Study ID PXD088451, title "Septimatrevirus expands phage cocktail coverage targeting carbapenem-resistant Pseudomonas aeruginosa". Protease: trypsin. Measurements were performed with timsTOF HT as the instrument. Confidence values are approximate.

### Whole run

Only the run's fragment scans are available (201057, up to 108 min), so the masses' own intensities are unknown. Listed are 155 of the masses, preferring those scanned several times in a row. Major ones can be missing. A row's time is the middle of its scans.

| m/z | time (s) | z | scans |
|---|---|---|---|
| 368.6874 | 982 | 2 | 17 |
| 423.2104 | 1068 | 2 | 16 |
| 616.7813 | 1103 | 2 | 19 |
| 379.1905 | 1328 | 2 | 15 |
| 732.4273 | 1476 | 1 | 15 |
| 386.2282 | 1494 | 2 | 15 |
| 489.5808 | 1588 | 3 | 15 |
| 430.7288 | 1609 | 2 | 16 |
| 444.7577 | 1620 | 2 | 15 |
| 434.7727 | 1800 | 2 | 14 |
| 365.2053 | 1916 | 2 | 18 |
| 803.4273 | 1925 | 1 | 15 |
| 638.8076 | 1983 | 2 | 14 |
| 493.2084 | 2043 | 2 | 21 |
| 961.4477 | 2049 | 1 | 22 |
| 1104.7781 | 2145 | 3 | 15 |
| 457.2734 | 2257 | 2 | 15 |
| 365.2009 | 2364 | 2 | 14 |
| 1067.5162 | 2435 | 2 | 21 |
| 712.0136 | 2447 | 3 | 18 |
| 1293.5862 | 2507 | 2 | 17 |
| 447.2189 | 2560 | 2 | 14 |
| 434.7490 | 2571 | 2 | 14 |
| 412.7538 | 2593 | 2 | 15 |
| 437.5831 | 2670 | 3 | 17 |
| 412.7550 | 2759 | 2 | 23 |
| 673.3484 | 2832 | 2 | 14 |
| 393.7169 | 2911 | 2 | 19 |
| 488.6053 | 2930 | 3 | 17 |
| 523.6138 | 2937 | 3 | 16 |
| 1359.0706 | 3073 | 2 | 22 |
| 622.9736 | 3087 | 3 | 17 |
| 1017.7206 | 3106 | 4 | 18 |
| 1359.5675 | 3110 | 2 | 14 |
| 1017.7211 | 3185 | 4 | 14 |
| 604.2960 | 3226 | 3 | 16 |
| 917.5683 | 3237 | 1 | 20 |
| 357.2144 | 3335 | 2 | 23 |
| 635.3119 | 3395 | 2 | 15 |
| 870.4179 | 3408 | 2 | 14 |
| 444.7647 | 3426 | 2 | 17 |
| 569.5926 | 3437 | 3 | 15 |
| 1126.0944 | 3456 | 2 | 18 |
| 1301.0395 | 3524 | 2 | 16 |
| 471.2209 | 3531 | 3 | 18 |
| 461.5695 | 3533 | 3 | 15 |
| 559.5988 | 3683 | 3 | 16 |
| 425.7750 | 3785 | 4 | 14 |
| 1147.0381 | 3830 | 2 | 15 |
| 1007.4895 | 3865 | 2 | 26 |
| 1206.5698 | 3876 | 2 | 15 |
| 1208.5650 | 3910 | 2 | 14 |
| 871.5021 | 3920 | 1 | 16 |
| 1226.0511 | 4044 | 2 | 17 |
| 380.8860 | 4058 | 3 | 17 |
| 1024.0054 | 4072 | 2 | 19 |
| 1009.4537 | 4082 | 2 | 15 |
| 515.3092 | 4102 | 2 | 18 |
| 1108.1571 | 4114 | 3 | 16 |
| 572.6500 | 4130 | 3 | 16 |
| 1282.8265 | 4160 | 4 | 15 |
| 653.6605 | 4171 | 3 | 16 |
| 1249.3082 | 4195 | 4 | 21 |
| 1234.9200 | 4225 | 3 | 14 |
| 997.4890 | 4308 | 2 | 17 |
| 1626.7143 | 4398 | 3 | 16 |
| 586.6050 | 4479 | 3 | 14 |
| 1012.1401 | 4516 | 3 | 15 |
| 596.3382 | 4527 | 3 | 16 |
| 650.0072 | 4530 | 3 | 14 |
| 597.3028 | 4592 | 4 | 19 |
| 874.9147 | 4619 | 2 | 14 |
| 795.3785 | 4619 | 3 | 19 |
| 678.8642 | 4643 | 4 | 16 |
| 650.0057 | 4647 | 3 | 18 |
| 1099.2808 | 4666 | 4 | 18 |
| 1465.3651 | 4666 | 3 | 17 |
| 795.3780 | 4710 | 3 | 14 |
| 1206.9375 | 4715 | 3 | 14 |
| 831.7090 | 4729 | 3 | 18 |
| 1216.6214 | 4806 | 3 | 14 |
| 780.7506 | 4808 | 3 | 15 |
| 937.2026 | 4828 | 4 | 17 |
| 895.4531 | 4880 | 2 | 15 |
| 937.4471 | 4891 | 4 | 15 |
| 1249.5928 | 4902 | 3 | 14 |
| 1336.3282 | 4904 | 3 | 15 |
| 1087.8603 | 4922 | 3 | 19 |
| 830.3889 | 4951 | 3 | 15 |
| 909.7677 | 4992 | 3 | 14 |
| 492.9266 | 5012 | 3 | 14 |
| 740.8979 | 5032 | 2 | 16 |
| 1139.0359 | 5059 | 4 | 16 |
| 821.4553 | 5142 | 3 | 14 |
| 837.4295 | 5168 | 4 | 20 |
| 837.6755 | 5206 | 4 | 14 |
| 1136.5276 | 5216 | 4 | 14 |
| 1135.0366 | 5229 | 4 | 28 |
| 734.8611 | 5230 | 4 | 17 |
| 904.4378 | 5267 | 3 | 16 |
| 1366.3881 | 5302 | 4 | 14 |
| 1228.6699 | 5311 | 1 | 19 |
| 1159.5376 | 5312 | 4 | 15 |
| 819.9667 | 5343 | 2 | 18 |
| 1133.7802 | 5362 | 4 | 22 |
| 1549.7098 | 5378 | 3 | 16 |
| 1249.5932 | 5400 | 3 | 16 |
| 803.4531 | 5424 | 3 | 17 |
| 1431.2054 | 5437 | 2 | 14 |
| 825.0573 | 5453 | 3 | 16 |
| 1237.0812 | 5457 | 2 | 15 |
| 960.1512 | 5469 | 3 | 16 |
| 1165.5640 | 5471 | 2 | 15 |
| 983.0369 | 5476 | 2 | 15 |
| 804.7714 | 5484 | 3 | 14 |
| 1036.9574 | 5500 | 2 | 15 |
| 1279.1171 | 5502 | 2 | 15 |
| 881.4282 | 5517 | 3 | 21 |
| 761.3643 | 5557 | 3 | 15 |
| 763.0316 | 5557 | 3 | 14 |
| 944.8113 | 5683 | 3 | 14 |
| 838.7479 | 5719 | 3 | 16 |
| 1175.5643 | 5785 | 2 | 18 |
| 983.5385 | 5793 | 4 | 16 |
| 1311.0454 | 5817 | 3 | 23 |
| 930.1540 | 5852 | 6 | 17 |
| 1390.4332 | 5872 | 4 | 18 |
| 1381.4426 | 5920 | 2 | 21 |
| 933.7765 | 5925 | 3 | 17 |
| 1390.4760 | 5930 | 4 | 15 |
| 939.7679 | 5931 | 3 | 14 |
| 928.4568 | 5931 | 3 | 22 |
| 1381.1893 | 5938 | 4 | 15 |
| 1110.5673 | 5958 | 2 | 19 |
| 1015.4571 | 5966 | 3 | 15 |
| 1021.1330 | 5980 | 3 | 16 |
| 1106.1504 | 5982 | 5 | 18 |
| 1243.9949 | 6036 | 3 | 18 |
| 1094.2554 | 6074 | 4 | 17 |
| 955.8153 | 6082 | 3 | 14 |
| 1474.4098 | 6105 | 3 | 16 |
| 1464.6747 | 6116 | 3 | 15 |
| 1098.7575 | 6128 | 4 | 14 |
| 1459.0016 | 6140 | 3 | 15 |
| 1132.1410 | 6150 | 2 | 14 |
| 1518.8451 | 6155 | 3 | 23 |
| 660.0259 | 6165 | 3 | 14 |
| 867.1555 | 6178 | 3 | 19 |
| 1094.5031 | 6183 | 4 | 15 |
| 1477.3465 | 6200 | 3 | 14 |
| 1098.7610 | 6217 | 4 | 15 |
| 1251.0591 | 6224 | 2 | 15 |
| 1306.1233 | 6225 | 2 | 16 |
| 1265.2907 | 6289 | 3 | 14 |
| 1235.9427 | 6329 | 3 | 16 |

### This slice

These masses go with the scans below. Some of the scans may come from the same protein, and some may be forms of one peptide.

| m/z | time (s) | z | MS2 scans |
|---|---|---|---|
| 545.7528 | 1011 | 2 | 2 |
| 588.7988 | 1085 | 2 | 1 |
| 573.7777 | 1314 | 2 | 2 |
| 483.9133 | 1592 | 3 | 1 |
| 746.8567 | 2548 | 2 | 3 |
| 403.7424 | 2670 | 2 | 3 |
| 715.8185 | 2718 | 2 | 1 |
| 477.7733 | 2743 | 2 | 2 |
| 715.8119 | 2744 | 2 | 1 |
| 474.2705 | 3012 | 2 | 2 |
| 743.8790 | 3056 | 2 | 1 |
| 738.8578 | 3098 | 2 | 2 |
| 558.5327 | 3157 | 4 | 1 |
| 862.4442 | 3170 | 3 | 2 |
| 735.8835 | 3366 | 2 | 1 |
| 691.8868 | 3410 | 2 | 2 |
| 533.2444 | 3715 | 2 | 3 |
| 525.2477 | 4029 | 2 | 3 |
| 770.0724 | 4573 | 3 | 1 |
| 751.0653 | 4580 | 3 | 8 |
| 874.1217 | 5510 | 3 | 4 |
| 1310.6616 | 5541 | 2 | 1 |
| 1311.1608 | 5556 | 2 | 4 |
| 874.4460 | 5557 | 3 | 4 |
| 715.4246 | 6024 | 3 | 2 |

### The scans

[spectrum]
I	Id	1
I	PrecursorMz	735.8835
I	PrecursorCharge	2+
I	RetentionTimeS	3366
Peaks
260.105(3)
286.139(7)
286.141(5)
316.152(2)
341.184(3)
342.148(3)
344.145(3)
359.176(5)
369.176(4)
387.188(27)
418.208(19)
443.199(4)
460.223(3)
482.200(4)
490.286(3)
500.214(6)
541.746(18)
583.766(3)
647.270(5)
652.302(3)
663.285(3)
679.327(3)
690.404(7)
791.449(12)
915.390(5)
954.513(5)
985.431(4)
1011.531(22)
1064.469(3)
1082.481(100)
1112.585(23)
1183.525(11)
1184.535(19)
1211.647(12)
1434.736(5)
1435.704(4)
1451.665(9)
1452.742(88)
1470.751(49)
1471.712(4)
Sequences that fit: {"QMVTGYTTVETLK": "99%"}
Explained peaks:
490.286: y4
690.404: y6 +TV
791.449: y7 +T
954.513: y8 +Y
1011.531: y9 +G
1112.585: y10 +T
1211.647: y11 +V
260.105: b2 +QM
359.176: b3 +V
460.223: b4 +T
342.148: b3-17
443.199: b4-17
500.214: b5-17
663.285: b6-17
1470.751: prec

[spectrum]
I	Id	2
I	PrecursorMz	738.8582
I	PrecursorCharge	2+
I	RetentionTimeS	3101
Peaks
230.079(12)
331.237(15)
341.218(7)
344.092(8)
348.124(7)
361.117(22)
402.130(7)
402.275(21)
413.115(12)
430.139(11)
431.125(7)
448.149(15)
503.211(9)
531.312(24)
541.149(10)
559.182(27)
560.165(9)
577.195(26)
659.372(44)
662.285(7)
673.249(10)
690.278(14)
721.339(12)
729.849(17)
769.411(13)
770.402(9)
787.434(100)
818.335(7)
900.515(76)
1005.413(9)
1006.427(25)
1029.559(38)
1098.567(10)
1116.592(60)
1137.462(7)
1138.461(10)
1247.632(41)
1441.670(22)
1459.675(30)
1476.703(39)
Sequences that fit: {"DNMSEIQQEAAIK": "99%"}
Explained peaks:
331.237: y3 +AIK
402.275: y4 +A
531.312: y5 +E
659.372: y6 +Q
787.434: y7 +Q
900.515: y8 +I
1029.559: y9 +E
1116.592: y10 +S
1247.632: y11 +M
230.079: b2 +DN
361.117: b3 +M
448.149: b4 +S
577.195: b5 +E
690.278: b6 +I
818.335: b7 +Q
769.411: y7-18
770.402: y7-17
1098.567: y10-18
344.092: b3-17
430.139: b4-18
431.125: b4-17
559.182: b5-18
560.165: b5-17
673.249: b6-17
662.285: a6
729.849: prec-18^2+
1476.703: prec
348.124: internal MSE

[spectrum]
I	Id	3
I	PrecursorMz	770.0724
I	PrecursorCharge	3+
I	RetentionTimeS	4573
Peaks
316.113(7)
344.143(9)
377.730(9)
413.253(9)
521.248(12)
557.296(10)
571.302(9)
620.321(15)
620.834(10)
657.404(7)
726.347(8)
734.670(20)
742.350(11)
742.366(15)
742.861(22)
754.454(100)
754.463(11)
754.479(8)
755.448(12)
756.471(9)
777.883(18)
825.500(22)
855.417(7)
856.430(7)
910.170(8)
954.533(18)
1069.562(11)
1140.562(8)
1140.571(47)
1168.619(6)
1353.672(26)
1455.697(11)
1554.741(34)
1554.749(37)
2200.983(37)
Sequences that fit: {"TQK(+57.02)PEDVWVVDEAPAANLIR": "30%", "something else": "70%"}
Protein: Uncharacterized protein (A0A6M4B9Y8, Pseudomonas phage Epa15), if the peptide is right
Explained peaks:
657.404: y6
754.454: y7 +P
377.730: y7^2+
825.500: y8 +A
413.253: y8^2+
954.533: y9 +E
1069.562: y10 +D
1168.619: y11 +V
855.417: b7
521.248: b8^2+ +W
1140.571: b9 +V
620.321: b10^2+ +V
742.350: b12^2+ +DE
1554.741: b13 +A
777.883: b13^2+
316.113: internal DEA
344.143: internal EDV
726.347: internal PEDVWV

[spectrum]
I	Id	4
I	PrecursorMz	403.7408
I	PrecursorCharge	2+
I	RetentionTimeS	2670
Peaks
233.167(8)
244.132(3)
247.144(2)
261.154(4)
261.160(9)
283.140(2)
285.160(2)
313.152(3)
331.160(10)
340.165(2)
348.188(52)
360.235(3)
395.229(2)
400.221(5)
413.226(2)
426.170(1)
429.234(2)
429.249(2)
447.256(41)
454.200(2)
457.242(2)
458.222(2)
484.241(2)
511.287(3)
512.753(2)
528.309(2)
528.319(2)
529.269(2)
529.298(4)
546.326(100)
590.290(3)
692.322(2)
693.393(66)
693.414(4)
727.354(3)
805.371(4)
Sequences that fit: {"LFVVSNK": "99%"}
Explained peaks:
261.154: y2 +NK
348.188: y3 +S
447.256: y4 +V
693.393: y6 +FV
261.160: b2 +LF
360.235: b3 +V
546.326: b5 +VS
244.132: y2-17
331.160: y3-17
429.249: y4-18
529.298: y5-17
528.319: b5-18
233.167: a2
395.229: prec-17^2+
247.144: internal FV
400.221: internal VVSN

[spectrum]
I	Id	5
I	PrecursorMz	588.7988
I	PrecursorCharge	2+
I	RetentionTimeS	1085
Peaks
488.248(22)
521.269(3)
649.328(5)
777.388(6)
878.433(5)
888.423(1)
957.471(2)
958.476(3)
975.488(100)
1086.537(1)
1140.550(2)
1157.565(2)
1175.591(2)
Sequences that fit: {"AQPTQQGTSTR at M+2": "90%"}
Protein: Phage protein (A0A6M4B7G0, Pseudomonas phage Epa15)
Explained peaks:
521.269: y5
649.328: y6 +Q
777.388: y7 +Q
878.433: y8 +T
975.488: y9 +P
488.248: y9^2+
957.471: y9-18
958.476: y9-18 13C

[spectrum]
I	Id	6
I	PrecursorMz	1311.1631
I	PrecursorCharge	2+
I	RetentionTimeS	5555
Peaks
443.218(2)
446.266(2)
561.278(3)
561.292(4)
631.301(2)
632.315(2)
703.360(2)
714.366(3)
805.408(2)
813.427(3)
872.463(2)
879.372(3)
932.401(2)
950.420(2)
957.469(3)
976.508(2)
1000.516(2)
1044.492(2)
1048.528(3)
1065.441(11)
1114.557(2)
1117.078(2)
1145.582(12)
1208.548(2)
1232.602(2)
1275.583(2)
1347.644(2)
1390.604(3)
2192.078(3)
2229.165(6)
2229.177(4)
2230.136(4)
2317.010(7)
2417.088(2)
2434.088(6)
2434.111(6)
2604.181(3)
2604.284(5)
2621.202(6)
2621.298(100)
Sequences that fit: {"VVTEN(+0.98)GIVYMMGLVNQQEAAQAVR": "70%", "something else": "30%"}
Explained peaks:
872.463: y8
1000.516: y9 +Q
1114.557: y10 +N
714.366: b7
813.427: b8 +V
976.508: b9 +Y
2621.298: prec

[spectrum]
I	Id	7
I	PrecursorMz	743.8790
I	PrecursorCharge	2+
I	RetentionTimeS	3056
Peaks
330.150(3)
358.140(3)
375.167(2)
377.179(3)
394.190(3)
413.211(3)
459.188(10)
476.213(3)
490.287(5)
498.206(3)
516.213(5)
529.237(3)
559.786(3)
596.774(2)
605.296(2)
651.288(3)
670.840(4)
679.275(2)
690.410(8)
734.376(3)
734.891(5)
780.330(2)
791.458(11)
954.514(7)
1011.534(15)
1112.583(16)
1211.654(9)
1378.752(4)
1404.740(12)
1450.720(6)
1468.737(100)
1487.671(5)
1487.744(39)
Relative to scan 1, this peptide measures about 15.99 Da heavier. The peaks in common include that scan's y4, y6, y7, y8, y9, y10 and y11. Shifted by that mass: that scan's b3 to 375.167, b4 to 476.213.
Sequences that fit: {"QM(+15.99)VTGYTTVETLK": "99%"}
Explained peaks:
490.287: y4
690.410: y6 +TV
791.458: y7 +T
954.514: y8 +Y
1011.534: y9 +G
1112.583: y10 +T
1211.654: y11 +V
375.167: b3 +QM(+15.99)V
476.213: b4 +T
670.840: y12-18^2+
358.140: b3-17
459.188: b4-17
516.213: b5-17
679.275: b6-17
780.330: b7-17

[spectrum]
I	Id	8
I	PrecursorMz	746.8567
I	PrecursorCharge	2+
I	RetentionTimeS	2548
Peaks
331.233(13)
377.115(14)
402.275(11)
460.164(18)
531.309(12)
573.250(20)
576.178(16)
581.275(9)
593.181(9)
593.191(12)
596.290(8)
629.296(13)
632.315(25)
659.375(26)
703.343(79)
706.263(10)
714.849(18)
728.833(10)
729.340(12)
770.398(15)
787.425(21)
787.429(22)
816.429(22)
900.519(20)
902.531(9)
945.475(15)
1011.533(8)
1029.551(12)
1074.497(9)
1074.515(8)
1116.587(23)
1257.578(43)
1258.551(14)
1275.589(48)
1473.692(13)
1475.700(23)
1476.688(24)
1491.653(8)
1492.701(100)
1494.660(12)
Relative to scan 2, this peptide measures about 16.00 Da heavier. Recurring here: scan 2's y3, y4, y5, y6, y7, y8, y9 and y10. Moved by the same mass: scan 2's b3 to 377.115, b5 to 593.191, b6 to 706.263.
Sequences that fit: {"DNM(+15.99)SEIQQEAAIK": "99%"}
Explained peaks:
331.233: y3 +AIK
402.275: y4 +A
531.309: y5 +E
659.375: y6 +Q
787.429: y7 +Q
900.519: y8 +I
1029.551: y9 +E
1116.587: y10 +S
632.315: y11^2+ +M(+15.99)
377.115: b3 +DNM(+15.99)
593.191: b5 +SE
706.263: b6 +I
770.398: y7-17
1011.533: y9-18
714.849: prec-64^2+
1492.701: prec

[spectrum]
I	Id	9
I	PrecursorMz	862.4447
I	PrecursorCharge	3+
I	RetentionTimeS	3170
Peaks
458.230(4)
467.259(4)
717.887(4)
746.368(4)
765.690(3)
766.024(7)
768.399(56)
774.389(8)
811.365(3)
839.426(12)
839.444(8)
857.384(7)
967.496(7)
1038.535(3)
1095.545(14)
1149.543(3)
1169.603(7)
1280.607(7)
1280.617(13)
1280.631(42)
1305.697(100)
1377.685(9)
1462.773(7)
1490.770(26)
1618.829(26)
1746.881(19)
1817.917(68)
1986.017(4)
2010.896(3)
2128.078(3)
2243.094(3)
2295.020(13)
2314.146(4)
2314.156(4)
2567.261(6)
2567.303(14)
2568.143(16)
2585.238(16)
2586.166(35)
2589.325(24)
Sequences that fit: {"LGGGRPAEEDLGQPIGAQAPAAADAPR": "90%"}
Explained peaks:
458.230: y4
768.399: y8
839.444: y9 +A
967.496: y10 +Q
1038.535: y11 +A
1305.697: y14 +PIG
1095.545: b11
1280.617: b13 +GQ
1377.685: b14 +P
1490.770: b15 +I
774.389: b16^2+ +G
1618.829: b17 +A
1746.881: b18 +Q
1817.917: b19 +A
1986.017: b21 +PA
2128.078: b23 +AA
2243.094: b24 +D
2314.146: b25 +A
1462.773: a15
467.259: internal PIGAQ

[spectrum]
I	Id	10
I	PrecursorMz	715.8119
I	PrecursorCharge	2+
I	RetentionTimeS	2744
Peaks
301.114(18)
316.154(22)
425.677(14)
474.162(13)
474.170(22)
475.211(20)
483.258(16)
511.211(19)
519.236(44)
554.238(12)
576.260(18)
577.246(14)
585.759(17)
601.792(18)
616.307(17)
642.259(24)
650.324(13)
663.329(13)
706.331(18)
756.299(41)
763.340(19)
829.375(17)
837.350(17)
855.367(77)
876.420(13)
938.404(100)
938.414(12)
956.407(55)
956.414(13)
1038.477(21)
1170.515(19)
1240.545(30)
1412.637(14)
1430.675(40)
Sequences that fit: {"C(+57.02)PDTPANVTVDANG": "85%", "something else": "15%"}
Explained peaks:
475.211: y5
576.260: y6 +T
474.162: b4
642.259: b6 +PA
756.299: b7 +N
855.367: b8 +V
956.414: b9 +T
1170.515: b11 +VD
837.350: b8-18
938.404: b9-18
1038.477: b10-17
301.114: internal DAN
483.258: internal PANVT

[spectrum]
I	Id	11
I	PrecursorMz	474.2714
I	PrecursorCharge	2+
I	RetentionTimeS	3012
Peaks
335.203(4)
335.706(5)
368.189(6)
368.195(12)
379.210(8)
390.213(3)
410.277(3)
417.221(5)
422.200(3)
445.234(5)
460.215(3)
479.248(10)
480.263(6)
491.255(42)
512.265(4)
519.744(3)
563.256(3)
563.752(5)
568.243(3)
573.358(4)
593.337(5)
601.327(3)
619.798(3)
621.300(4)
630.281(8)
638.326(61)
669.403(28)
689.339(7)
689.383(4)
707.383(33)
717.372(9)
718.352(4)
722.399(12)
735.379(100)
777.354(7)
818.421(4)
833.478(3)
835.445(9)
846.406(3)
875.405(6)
Sequences that fit: {"VLPFTQSR": "85%", "something else": "15%"}
Explained peaks:
390.213: y3 +QSR
491.255: y4 +T
638.326: y5 +F
735.379: y6 +P
368.195: y6^2+
621.300: y5-17
717.372: y6-18
718.352: y6-17

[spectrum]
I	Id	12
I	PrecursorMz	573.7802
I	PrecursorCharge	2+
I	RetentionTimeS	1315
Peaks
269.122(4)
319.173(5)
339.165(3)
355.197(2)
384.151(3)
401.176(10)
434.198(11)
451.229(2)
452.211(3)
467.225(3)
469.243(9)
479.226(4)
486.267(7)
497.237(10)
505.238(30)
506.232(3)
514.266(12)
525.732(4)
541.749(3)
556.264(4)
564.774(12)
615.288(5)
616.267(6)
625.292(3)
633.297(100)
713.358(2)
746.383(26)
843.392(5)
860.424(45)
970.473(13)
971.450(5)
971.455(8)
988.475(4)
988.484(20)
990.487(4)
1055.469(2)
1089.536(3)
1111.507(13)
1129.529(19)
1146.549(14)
Sequences that fit: {"GTQNIQADGSR": "99%"}
Explained peaks:
319.173: y3 +GSR
434.198: y4 +D
505.238: y5 +A
633.297: y6 +Q
746.383: y7 +I
860.424: y8 +N
988.484: y9 +Q
1089.536: y10 +T
401.176: b4
514.266: b5 +I
713.358: b7 +QA
615.288: y6-18
616.267: y6-17
843.392: y8-17
970.473: y9-18
971.455: y9-17
269.122: b3-18
384.151: b4-17
497.237: b5-17
625.292: b6-17
486.267: a5
564.774: prec-18^2+
1146.549: prec

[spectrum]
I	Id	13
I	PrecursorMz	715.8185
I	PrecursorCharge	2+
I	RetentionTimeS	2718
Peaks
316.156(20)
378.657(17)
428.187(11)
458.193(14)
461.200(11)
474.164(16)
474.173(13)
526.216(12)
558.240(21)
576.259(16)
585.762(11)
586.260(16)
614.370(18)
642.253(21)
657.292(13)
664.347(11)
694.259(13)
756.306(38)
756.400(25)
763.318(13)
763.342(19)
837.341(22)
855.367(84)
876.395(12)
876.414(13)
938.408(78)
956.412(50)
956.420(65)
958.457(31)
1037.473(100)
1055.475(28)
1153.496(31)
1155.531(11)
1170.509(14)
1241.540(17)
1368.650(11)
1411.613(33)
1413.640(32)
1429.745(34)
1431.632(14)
The same precursor as scan 10 and at about the same time. Recurring here: scan 10's b4, b6, b7, b8, b9, b11 and y6.
Sequences that fit: {"C(+57.02)PDTPANVTVDANG": "98%"}
Explained peaks:
576.259: y6
474.164: b4
642.253: b6 +PA
756.306: b7 +N
855.367: b8 +V
956.412: b9 +T
1055.475: b10 +V
1170.509: b11 +D
1241.540: b12 +A
458.193: y5-17
1155.531: y12-18
837.341: b8-18
938.408: b9-18
1037.473: b10-18
1153.496: b11-17

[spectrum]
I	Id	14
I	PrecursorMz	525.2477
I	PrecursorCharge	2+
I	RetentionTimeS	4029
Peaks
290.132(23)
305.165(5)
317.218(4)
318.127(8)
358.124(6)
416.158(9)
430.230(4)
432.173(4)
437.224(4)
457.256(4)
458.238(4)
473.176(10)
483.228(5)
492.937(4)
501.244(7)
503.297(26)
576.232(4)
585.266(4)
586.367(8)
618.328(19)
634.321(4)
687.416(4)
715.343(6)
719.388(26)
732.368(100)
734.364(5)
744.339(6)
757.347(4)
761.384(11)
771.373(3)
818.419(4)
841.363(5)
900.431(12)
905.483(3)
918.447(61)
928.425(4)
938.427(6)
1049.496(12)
Sequences that fit: {"MWNDWGLK": "99%"}
Explained peaks:
317.218: y3 +GLK
503.297: y4 +W
618.328: y5 +D
732.368: y6 +N
918.447: y7 +W
318.127: b2 +MW
432.173: b3 +N
715.343: y6-17
900.431: y7-18
290.132: a2
416.158: internal WND
473.176: internal NDWG

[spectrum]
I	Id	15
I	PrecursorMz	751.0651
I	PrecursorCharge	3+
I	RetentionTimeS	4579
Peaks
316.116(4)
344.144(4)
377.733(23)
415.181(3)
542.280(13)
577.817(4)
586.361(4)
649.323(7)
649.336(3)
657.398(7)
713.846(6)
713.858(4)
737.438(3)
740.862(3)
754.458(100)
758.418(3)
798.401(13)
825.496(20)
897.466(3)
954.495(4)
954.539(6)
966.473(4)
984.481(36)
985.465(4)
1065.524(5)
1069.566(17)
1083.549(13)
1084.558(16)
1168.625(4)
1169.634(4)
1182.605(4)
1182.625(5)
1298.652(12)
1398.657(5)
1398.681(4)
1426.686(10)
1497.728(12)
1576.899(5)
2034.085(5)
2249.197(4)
Sequences that fit: {"TQKPEDVWVVDEAPAANLIR": "90%"}
Protein: Uncharacterized protein (A0A6M4B9Y8, Pseudomonas phage Epa15)
Explained peaks:
754.458: y7
377.733: y7^2+
825.496: y8 +A
954.539: y9 +E
1069.566: y10 +D
1168.625: y11 +V
798.401: b7
984.481: b8 +W
1083.549: b9 +V
542.280: b9^2+
1182.625: b10 +V
649.323: b11^2+ +D
1426.686: b12 +E
713.846: b12^2+
1497.728: b13 +A
737.438: y7-17
966.473: b8-18
316.116: internal DEA
344.144: internal EDV
415.181: internal VDEA
1084.558: b9 13C
1169.634: y11 13C

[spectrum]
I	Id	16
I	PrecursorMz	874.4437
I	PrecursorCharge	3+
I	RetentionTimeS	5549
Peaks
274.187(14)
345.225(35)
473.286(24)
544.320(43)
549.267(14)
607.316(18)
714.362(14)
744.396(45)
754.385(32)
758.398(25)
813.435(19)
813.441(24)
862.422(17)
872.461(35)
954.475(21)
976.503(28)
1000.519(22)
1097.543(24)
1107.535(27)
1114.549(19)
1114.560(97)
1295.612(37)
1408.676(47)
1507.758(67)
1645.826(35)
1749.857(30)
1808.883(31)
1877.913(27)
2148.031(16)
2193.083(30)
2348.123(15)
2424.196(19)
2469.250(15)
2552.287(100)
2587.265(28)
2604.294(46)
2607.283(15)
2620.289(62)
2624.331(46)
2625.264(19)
Sequences that fit: {"VVTEN(+0.98)GIVYMMGLVNQQEAAQAVR": "90%"}
Explained peaks:
274.187: y2 +VR
345.225: y3 +A
473.286: y4 +Q
544.320: y5 +A
744.396: y7 +EA
872.461: y8 +Q
1000.519: y9 +Q
1114.560: y10 +N
607.316: y11^2+ +V
1645.826: y15
1808.883: y16 +Y
954.475: y17^2+ +V
2193.083: y20 +N(+0.98)GI
714.362: b7
813.435: b8 +V
976.503: b9 +Y
1107.535: b10 +M
1295.612: b12 +MG
1408.676: b13 +L
1507.758: b14 +V
1749.857: b16 +NQ
1877.913: b17 +Q
2348.123: b22
1097.543: y10-17
549.267: y10-17^2+

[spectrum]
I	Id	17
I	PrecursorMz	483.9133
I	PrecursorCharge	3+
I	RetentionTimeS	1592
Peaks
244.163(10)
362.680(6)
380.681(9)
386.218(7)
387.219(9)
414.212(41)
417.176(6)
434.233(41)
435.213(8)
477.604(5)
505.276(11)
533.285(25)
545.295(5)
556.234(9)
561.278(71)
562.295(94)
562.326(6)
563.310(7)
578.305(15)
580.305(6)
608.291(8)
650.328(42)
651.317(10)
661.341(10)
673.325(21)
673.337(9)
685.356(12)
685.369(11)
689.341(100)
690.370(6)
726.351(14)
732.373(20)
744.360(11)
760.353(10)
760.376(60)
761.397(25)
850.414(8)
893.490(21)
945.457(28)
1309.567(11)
Sequences that fit: {"REQFQAQGAASTR": "99%"}
Explained peaks:
434.233: y4
505.276: y5 +A
562.295: y6 +G
761.397: y8 +AQ
414.212: b3 +REQ
561.278: b4 +F
689.341: b5 +Q
760.376: b6 +A
945.457: b8 +QG
673.325: y7-17
744.360: y8-17
386.218: a3
533.285: a4
661.341: a5

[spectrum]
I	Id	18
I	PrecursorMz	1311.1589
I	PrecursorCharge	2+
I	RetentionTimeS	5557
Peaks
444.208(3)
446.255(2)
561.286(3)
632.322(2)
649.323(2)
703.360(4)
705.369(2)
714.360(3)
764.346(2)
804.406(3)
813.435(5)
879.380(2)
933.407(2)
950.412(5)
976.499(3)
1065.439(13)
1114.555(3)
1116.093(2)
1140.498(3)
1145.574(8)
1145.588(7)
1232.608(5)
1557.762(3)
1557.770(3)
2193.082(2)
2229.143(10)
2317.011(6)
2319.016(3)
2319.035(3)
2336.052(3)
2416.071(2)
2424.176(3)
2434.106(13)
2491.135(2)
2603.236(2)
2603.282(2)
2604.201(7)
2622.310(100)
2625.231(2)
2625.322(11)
The same neutral mass as scan 16, at another charge and at about the same time. Recurring here: scan 16's b7, b8, b9, y10 and y20.
Sequences that fit: {"VVTEN(+0.98)GIVYMMGLVNQQEAAQAVR": "55%", "something else": "45%"}
Explained peaks:
1114.555: y10
2193.082: y20
714.360: b7
813.435: b8 +V
976.499: b9 +Y

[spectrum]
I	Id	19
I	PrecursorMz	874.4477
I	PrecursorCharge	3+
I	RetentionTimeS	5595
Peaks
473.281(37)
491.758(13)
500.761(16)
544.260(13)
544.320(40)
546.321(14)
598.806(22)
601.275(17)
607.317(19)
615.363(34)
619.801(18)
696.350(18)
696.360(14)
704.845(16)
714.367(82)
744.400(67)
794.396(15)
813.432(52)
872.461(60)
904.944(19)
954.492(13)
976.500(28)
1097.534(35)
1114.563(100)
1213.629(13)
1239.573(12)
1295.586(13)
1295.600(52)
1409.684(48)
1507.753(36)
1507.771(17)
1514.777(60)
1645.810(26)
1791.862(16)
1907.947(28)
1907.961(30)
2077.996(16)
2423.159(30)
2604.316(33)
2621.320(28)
Same precursor as scan 16. Recurring here: that scan's b14, y4, y5, y7, y8, y10, y11^2+ and y15.
Sequences that fit: {"VVTEN(+0.98)GIVYMMGLVNQQEAAQAVR": "95%"}
Explained peaks:
473.281: y4
544.320: y5 +A
615.363: y6 +A
744.400: y7 +E
872.461: y8 +Q
500.761: y9^2+ +Q
1114.563: y10 +N
1213.629: y11 +V
607.317: y11^2+
1514.777: y14 +MGL
1645.810: y15 +M
904.944: y16^2+ +Y
1907.947: y17 +V
2423.159: y22
544.260: b5
601.275: b6 +G
714.367: b7 +I
813.432: b8 +V
976.500: b9 +Y
1295.600: b12 +MMG
1507.753: b14 +LV
2077.996: b19
491.758: y9-18^2+
1097.534: y10-17
598.806: y11-17^2+
1791.862: y16-17
696.360: b7-18
2621.320: prec

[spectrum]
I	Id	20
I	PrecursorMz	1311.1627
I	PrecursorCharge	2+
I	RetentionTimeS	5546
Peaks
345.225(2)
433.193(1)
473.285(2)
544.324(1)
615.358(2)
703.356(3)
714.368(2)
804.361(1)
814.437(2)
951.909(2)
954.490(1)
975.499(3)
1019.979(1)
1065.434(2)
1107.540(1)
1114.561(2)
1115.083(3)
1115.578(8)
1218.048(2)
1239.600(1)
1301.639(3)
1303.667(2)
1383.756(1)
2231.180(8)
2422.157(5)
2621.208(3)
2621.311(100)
Same neutral mass as scan 16, in a different charge state and at about the same time. Recurring here: scan 16's b7, b10, y3, y4, y5 and y10.
Sequences that fit: {"VVTEN(+0.98)GIVYMMGLVNQQEAAQAVR": "90%"}
Explained peaks:
345.225: y3 +AVR
473.285: y4 +Q
544.324: y5 +A
615.358: y6 +A
1114.561: y10
714.368: b7
1107.540: b10 +VYM
2621.311: prec

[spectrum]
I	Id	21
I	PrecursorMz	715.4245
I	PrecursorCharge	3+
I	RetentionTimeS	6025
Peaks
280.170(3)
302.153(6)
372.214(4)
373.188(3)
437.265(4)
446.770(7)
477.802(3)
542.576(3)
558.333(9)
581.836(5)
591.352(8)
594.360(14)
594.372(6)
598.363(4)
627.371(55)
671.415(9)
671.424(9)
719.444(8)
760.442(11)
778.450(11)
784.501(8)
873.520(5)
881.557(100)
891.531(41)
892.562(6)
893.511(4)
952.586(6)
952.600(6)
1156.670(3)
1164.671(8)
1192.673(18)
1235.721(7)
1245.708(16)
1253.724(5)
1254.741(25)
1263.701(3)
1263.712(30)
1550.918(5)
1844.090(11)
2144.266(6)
Sequences that fit: {"TAKPPVPSLPGFAPLIQALAR": "99%"}
Explained peaks:
558.333: y5
671.424: y6 +I
784.501: y7 +L
881.557: y8 +P
952.600: y9 +A
1156.670: y11 +GF
1253.724: y12 +P
627.371: y12^2+
1550.918: y15 +PSL
1844.090: y18 +PPV
594.360: b6
778.450: b8 +PS
891.531: b9 +L
1192.673: b12 +PGF
1263.712: b13 +A
893.511: b18^2+
760.442: b8-18
873.520: b9-18
437.265: b9-18^2+
1245.708: b13-18
1164.671: a12
1235.721: a13
2144.266: prec
373.188: internal PGFA
591.352: internal PPVPSL

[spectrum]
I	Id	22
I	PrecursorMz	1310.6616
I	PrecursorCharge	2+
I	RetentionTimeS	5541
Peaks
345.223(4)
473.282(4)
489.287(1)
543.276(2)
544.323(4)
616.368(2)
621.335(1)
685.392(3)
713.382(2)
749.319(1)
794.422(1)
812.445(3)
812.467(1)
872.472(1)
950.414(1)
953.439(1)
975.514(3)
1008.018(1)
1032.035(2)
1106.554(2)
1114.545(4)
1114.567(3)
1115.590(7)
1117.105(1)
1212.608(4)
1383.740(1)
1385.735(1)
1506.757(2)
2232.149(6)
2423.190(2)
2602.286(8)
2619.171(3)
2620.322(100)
Against scan 16, the neutral mass is about 1.00 Da lighter. The peaks in common include scan 16's y3, y4, y5, y8 and y10. Moved by the same mass: that scan's b8 to 812.445, b9 to 975.514, b10 to 1106.554, b14 to 1506.757.
Sequences that fit: {"VVTENGIVYMMGLVNQQEAAQAVR": "90%"}
Explained peaks:
345.223: y3 +AVR
473.282: y4 +Q
544.323: y5 +A
872.472: y8 +QEA
1114.567: y10 +NQ
1383.740: y13 +GLV
543.276: b5
713.382: b7 +GI
812.445: b8 +V
975.514: b9 +Y
1106.554: b10 +M
1506.757: b14
685.392: a7
2620.322: prec

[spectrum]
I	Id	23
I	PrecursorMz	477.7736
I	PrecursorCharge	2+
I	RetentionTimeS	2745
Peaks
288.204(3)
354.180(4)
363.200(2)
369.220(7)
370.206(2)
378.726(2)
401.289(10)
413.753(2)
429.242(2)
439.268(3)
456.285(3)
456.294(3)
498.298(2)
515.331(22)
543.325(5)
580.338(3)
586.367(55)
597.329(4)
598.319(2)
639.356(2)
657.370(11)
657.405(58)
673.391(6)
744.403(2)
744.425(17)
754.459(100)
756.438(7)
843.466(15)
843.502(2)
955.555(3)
Sequences that fit: {"EAPAANLIR": "99%"}
Protein: Uncharacterized protein (A0A6M4B9Y8, Pseudomonas phage Epa15)
Explained peaks:
288.204: y2 +IR
401.289: y3 +L
515.331: y4 +N
586.367: y5 +A
657.405: y6 +A
754.459: y7 +P
369.220: y7-17^2+
354.180: internal PAAN

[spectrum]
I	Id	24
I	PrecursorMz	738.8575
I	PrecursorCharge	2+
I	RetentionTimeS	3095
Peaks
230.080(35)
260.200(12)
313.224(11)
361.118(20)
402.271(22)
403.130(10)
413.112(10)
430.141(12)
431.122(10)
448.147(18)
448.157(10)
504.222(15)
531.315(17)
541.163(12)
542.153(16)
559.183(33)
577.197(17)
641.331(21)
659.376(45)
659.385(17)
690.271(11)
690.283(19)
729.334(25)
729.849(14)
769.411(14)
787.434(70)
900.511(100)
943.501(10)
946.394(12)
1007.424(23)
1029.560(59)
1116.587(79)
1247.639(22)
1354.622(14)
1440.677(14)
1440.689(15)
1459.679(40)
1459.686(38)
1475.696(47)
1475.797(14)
The same precursor as scan 2 and at about the same time. Shared peaks include that scan's y4, y5, y6, y7, y8, y9, y10 and y11.
Sequences that fit: {"DNMSEIQQEAAIK": "99%"}
Explained peaks:
260.200: y2 +IK
402.271: y4 +AA
531.315: y5 +E
659.376: y6 +Q
787.434: y7 +Q
900.511: y8 +I
1029.560: y9 +E
1116.587: y10 +S
1247.639: y11 +M
230.080: b2 +DN
361.118: b3 +M
448.147: b4 +S
577.197: b5 +E
690.271: b6 +I
946.394: b8 +QQ
313.224: y3-18
769.411: y7-18
430.141: b4-18
431.122: b4-17
559.183: b5-18
729.849: prec-18^2+

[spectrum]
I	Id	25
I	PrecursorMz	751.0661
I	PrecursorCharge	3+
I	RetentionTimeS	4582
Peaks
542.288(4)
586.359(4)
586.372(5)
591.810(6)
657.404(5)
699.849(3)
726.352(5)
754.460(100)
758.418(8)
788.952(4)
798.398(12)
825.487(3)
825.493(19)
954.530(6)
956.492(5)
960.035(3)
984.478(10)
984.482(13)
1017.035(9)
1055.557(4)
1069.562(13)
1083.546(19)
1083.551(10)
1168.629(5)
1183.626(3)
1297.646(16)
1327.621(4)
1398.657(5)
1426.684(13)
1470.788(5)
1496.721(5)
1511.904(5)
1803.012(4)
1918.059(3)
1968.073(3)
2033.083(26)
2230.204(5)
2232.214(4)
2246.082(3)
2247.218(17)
The same precursor as scan 15 and at about the same time. Recurring here: that scan's b8, b9, b12, y7, y8, y9, y10 and y11.
Sequences that fit: {"TQKPEDVWVVDEAPAANLIR": "90%"}
Protein: Uncharacterized protein (A0A6M4B9Y8, Pseudomonas phage Epa15)
Explained peaks:
586.372: y5
657.404: y6 +A
754.460: y7 +P
825.493: y8 +A
954.530: y9 +E
1069.562: y10 +D
1168.629: y11 +V
798.398: b7
984.478: b8 +W
1083.546: b9 +V
591.810: b10^2+ +V
1297.646: b11 +D
1426.684: b12 +E
1055.557: a9

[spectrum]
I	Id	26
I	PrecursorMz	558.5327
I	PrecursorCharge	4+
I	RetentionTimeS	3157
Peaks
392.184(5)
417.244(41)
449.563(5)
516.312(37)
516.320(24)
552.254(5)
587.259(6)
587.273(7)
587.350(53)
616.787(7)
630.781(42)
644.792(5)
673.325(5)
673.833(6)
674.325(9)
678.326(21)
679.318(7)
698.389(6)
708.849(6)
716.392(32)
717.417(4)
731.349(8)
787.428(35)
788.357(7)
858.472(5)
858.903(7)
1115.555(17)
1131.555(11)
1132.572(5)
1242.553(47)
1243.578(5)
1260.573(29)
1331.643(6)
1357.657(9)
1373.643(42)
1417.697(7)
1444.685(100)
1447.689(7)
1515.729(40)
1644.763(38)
Sequences that fit: {"SPEPGERPHDASLAAEAVELR": "90%"}
Explained peaks:
417.244: y3 +ELR
516.312: y4 +V
587.350: y5 +A
716.392: y6 +E
787.428: y7 +A
858.472: y8 +A
587.273: b11^2+
1260.573: b12 +S
630.781: b12^2+
1373.643: b13 +L
1444.685: b14 +A
1515.729: b15 +A
1644.763: b16 +E
698.389: y6-18
1242.553: b12-18
678.326: b13-18^2+

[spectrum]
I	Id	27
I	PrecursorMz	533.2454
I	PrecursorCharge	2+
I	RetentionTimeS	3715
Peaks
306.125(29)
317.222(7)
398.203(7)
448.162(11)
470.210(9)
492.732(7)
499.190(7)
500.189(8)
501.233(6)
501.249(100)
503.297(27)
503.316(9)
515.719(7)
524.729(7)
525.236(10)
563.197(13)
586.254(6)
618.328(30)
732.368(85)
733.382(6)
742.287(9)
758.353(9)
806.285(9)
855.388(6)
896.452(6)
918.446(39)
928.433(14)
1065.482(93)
Against scan 14, the neutral mass is about 16.00 Da heavier. Recurring here: scan 14's y3, y4, y5, y6 and y7. Moved by the same mass: that scan's b3 to 448.162.
Sequences that fit: {"M(+15.99)WNDWGLK": "99%"}
Explained peaks:
317.222: y3 +GLK
503.297: y4 +W
618.328: y5 +D
732.368: y6 +N
918.446: y7 +W
448.162: b3 +M(+15.99)WN
563.197: b4 +D
806.285: b6 +WG
499.190: b4-64
306.125: a2
501.249: prec-64^2+
524.729: prec-17^2+
1065.482: prec

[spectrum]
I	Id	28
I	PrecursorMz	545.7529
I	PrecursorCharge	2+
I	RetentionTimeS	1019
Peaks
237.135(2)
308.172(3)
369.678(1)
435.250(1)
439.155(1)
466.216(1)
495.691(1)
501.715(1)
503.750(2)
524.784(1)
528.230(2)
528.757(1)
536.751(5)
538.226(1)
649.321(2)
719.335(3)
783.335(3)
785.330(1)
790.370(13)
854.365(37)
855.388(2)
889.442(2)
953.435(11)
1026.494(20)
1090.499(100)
Sequences that fit: {"HVAGSTTM(+15.99)DR": "90%"}
Explained peaks:
538.226: y4
783.335: y7 +GST
854.365: y8 +A
953.435: y9 +V
237.135: b2 +HV
308.172: b3 +A
719.335: y7-64
790.370: y8-64
889.442: y9-64
536.751: prec-18^2+
1090.499: prec

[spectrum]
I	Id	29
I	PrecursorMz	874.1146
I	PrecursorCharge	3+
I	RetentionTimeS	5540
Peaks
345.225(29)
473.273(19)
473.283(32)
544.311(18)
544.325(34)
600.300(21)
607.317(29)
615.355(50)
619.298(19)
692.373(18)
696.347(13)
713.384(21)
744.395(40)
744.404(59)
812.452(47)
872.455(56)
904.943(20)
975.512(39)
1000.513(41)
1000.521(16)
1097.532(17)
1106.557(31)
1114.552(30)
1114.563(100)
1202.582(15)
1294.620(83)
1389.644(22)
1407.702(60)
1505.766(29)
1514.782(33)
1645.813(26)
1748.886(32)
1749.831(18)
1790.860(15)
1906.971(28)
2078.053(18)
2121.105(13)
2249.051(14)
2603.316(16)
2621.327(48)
Same neutral mass as scan 22, in a different charge state and at about the same time. The peaks in common include that scan's b8, b9, b10, y3, y4, y5, y8 and y10.
Sequences that fit: {"VVTENGIVYMMGLVNQQEAAQAVR": "99%"}
Explained peaks:
345.225: y3 +AVR
473.283: y4 +Q
544.325: y5 +A
615.355: y6 +A
744.404: y7 +E
872.455: y8 +Q
1000.513: y9 +Q
1114.563: y10 +N
607.317: y11^2+ +V
692.373: y13^2+ +GL
1514.782: y14 +M
1645.813: y15 +M
904.943: y16^2+ +Y
2078.053: y19 +GIV
600.300: b6
713.384: b7 +I
812.452: b8 +V
975.512: b9 +Y
1106.557: b10 +M
1294.620: b12 +MG
1407.702: b13 +L
1748.886: b16 +VNQ
1097.532: y10-17
1790.860: y16-18
1202.582: y22-18^2+
696.347: b7-17

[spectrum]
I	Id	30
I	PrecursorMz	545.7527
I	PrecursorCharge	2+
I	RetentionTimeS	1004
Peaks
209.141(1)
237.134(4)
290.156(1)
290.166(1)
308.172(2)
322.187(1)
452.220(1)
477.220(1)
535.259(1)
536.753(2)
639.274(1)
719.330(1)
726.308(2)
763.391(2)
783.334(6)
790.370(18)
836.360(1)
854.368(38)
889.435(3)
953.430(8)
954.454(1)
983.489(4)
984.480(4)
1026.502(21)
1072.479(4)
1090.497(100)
The same precursor as scan 28 and at about the same time. Recurring here: scan 28's b2, b3, y7, y8 and y9.
Sequences that fit: {"HVAGSTTM(+15.99)DR": "99%"}
Explained peaks:
639.274: y5
726.308: y6 +S
783.334: y7 +G
854.368: y8 +A
953.430: y9 +V
477.220: y9^2+
237.134: b2 +HV
308.172: b3 +A
452.220: b5 +GS
719.330: y7-64
790.370: y8-64
836.360: y8-18
889.435: y9-64
290.156: b3-18
535.259: b6-18
209.141: a2
536.753: prec-18^2+
1090.497: prec

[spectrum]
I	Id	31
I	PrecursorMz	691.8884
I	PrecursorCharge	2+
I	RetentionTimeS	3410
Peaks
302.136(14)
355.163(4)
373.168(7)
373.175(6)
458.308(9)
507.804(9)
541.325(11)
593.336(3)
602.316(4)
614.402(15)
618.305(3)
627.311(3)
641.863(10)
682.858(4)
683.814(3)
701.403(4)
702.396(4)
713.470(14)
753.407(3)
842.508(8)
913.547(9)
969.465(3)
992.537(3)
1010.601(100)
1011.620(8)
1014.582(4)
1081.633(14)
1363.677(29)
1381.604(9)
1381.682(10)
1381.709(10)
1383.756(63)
Sequences that fit: {"TAEAPAEVGVIVAR": "99%"}
Explained peaks:
458.308: y4
614.402: y6 +GV
713.470: y7 +V
842.508: y8 +E
913.547: y9 +A
1010.601: y10 +P
1081.633: y11 +A
541.325: y11^2+
302.136: b3 +TAE
373.175: b4 +A
355.163: b4-18

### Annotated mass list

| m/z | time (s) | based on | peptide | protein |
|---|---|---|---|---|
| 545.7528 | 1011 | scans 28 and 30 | HVAGSTTM(+15.99)DR | - |
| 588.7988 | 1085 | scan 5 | AQPTQQGTSTR at M+2 | Phage protein (A0A6M4B7G0) |
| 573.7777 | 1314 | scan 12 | GTQNIQADGSR | - |
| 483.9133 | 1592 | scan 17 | REQFQAQGAASTR | - |
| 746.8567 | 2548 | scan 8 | DNM(+15.99)SEIQQEAAIK | - |
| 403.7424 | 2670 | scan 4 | LFVVSNK | - |
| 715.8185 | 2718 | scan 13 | C(+57.02)PDTPANVTVDANG | - |
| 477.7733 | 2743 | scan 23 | EAPAANLIR | Uncharacterized protein (A0A6M4B9Y8) |
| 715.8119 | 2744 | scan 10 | C(+57.02)PDTPANVTVDANG | - |
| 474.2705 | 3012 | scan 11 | VLPFTQSR | - |
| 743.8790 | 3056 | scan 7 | QM(+15.99)VTGYTTVETLK | - |
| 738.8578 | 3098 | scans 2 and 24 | DNMSEIQQEAAIK | - |
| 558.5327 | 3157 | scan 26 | SPEPGERPHDASLAAEAVELR | - |
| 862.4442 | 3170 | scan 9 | LGGGRPAEEDLGQPIGAQAPAAADAPR | - |
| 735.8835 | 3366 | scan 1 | QMVTGYTTVETLK | - |
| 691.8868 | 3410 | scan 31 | TAEAPAEVGVIVAR | - |
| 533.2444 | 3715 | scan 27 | M(+15.99)WNDWGLK | - |
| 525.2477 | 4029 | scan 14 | MWNDWGLK | - |
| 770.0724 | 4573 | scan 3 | TQK(+57.02)PEDVWVVDEAPAANLIR (only a guess) | Uncharacterized protein (A0A6M4B9Y8), if the peptide is right |
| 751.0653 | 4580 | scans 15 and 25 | TQKPEDVWVVDEAPAANLIR | Uncharacterized protein (A0A6M4B9Y8) |
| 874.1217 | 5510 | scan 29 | VVTENGIVYMMGLVNQQEAAQAVR | - |
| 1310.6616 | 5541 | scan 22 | VVTENGIVYMMGLVNQQEAAQAVR | - |
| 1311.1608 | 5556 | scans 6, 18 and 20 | VVTEN(+0.98)GIVYMMGLVNQQEAAQAVR | - |
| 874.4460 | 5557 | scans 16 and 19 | VVTEN(+0.98)GIVYMMGLVNQQEAAQAVR | - |
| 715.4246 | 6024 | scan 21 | TAKPPVPSLPGFAPLIQALAR | - |

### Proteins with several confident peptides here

- Scans 15, 23 and 25: 2 peptides of Uncharacterized protein (A0A6M4B9Y8, Pseudomonas phage Epa15). These scans cover residues 28-47 of its 74 residues. Scan 3 may belong here too.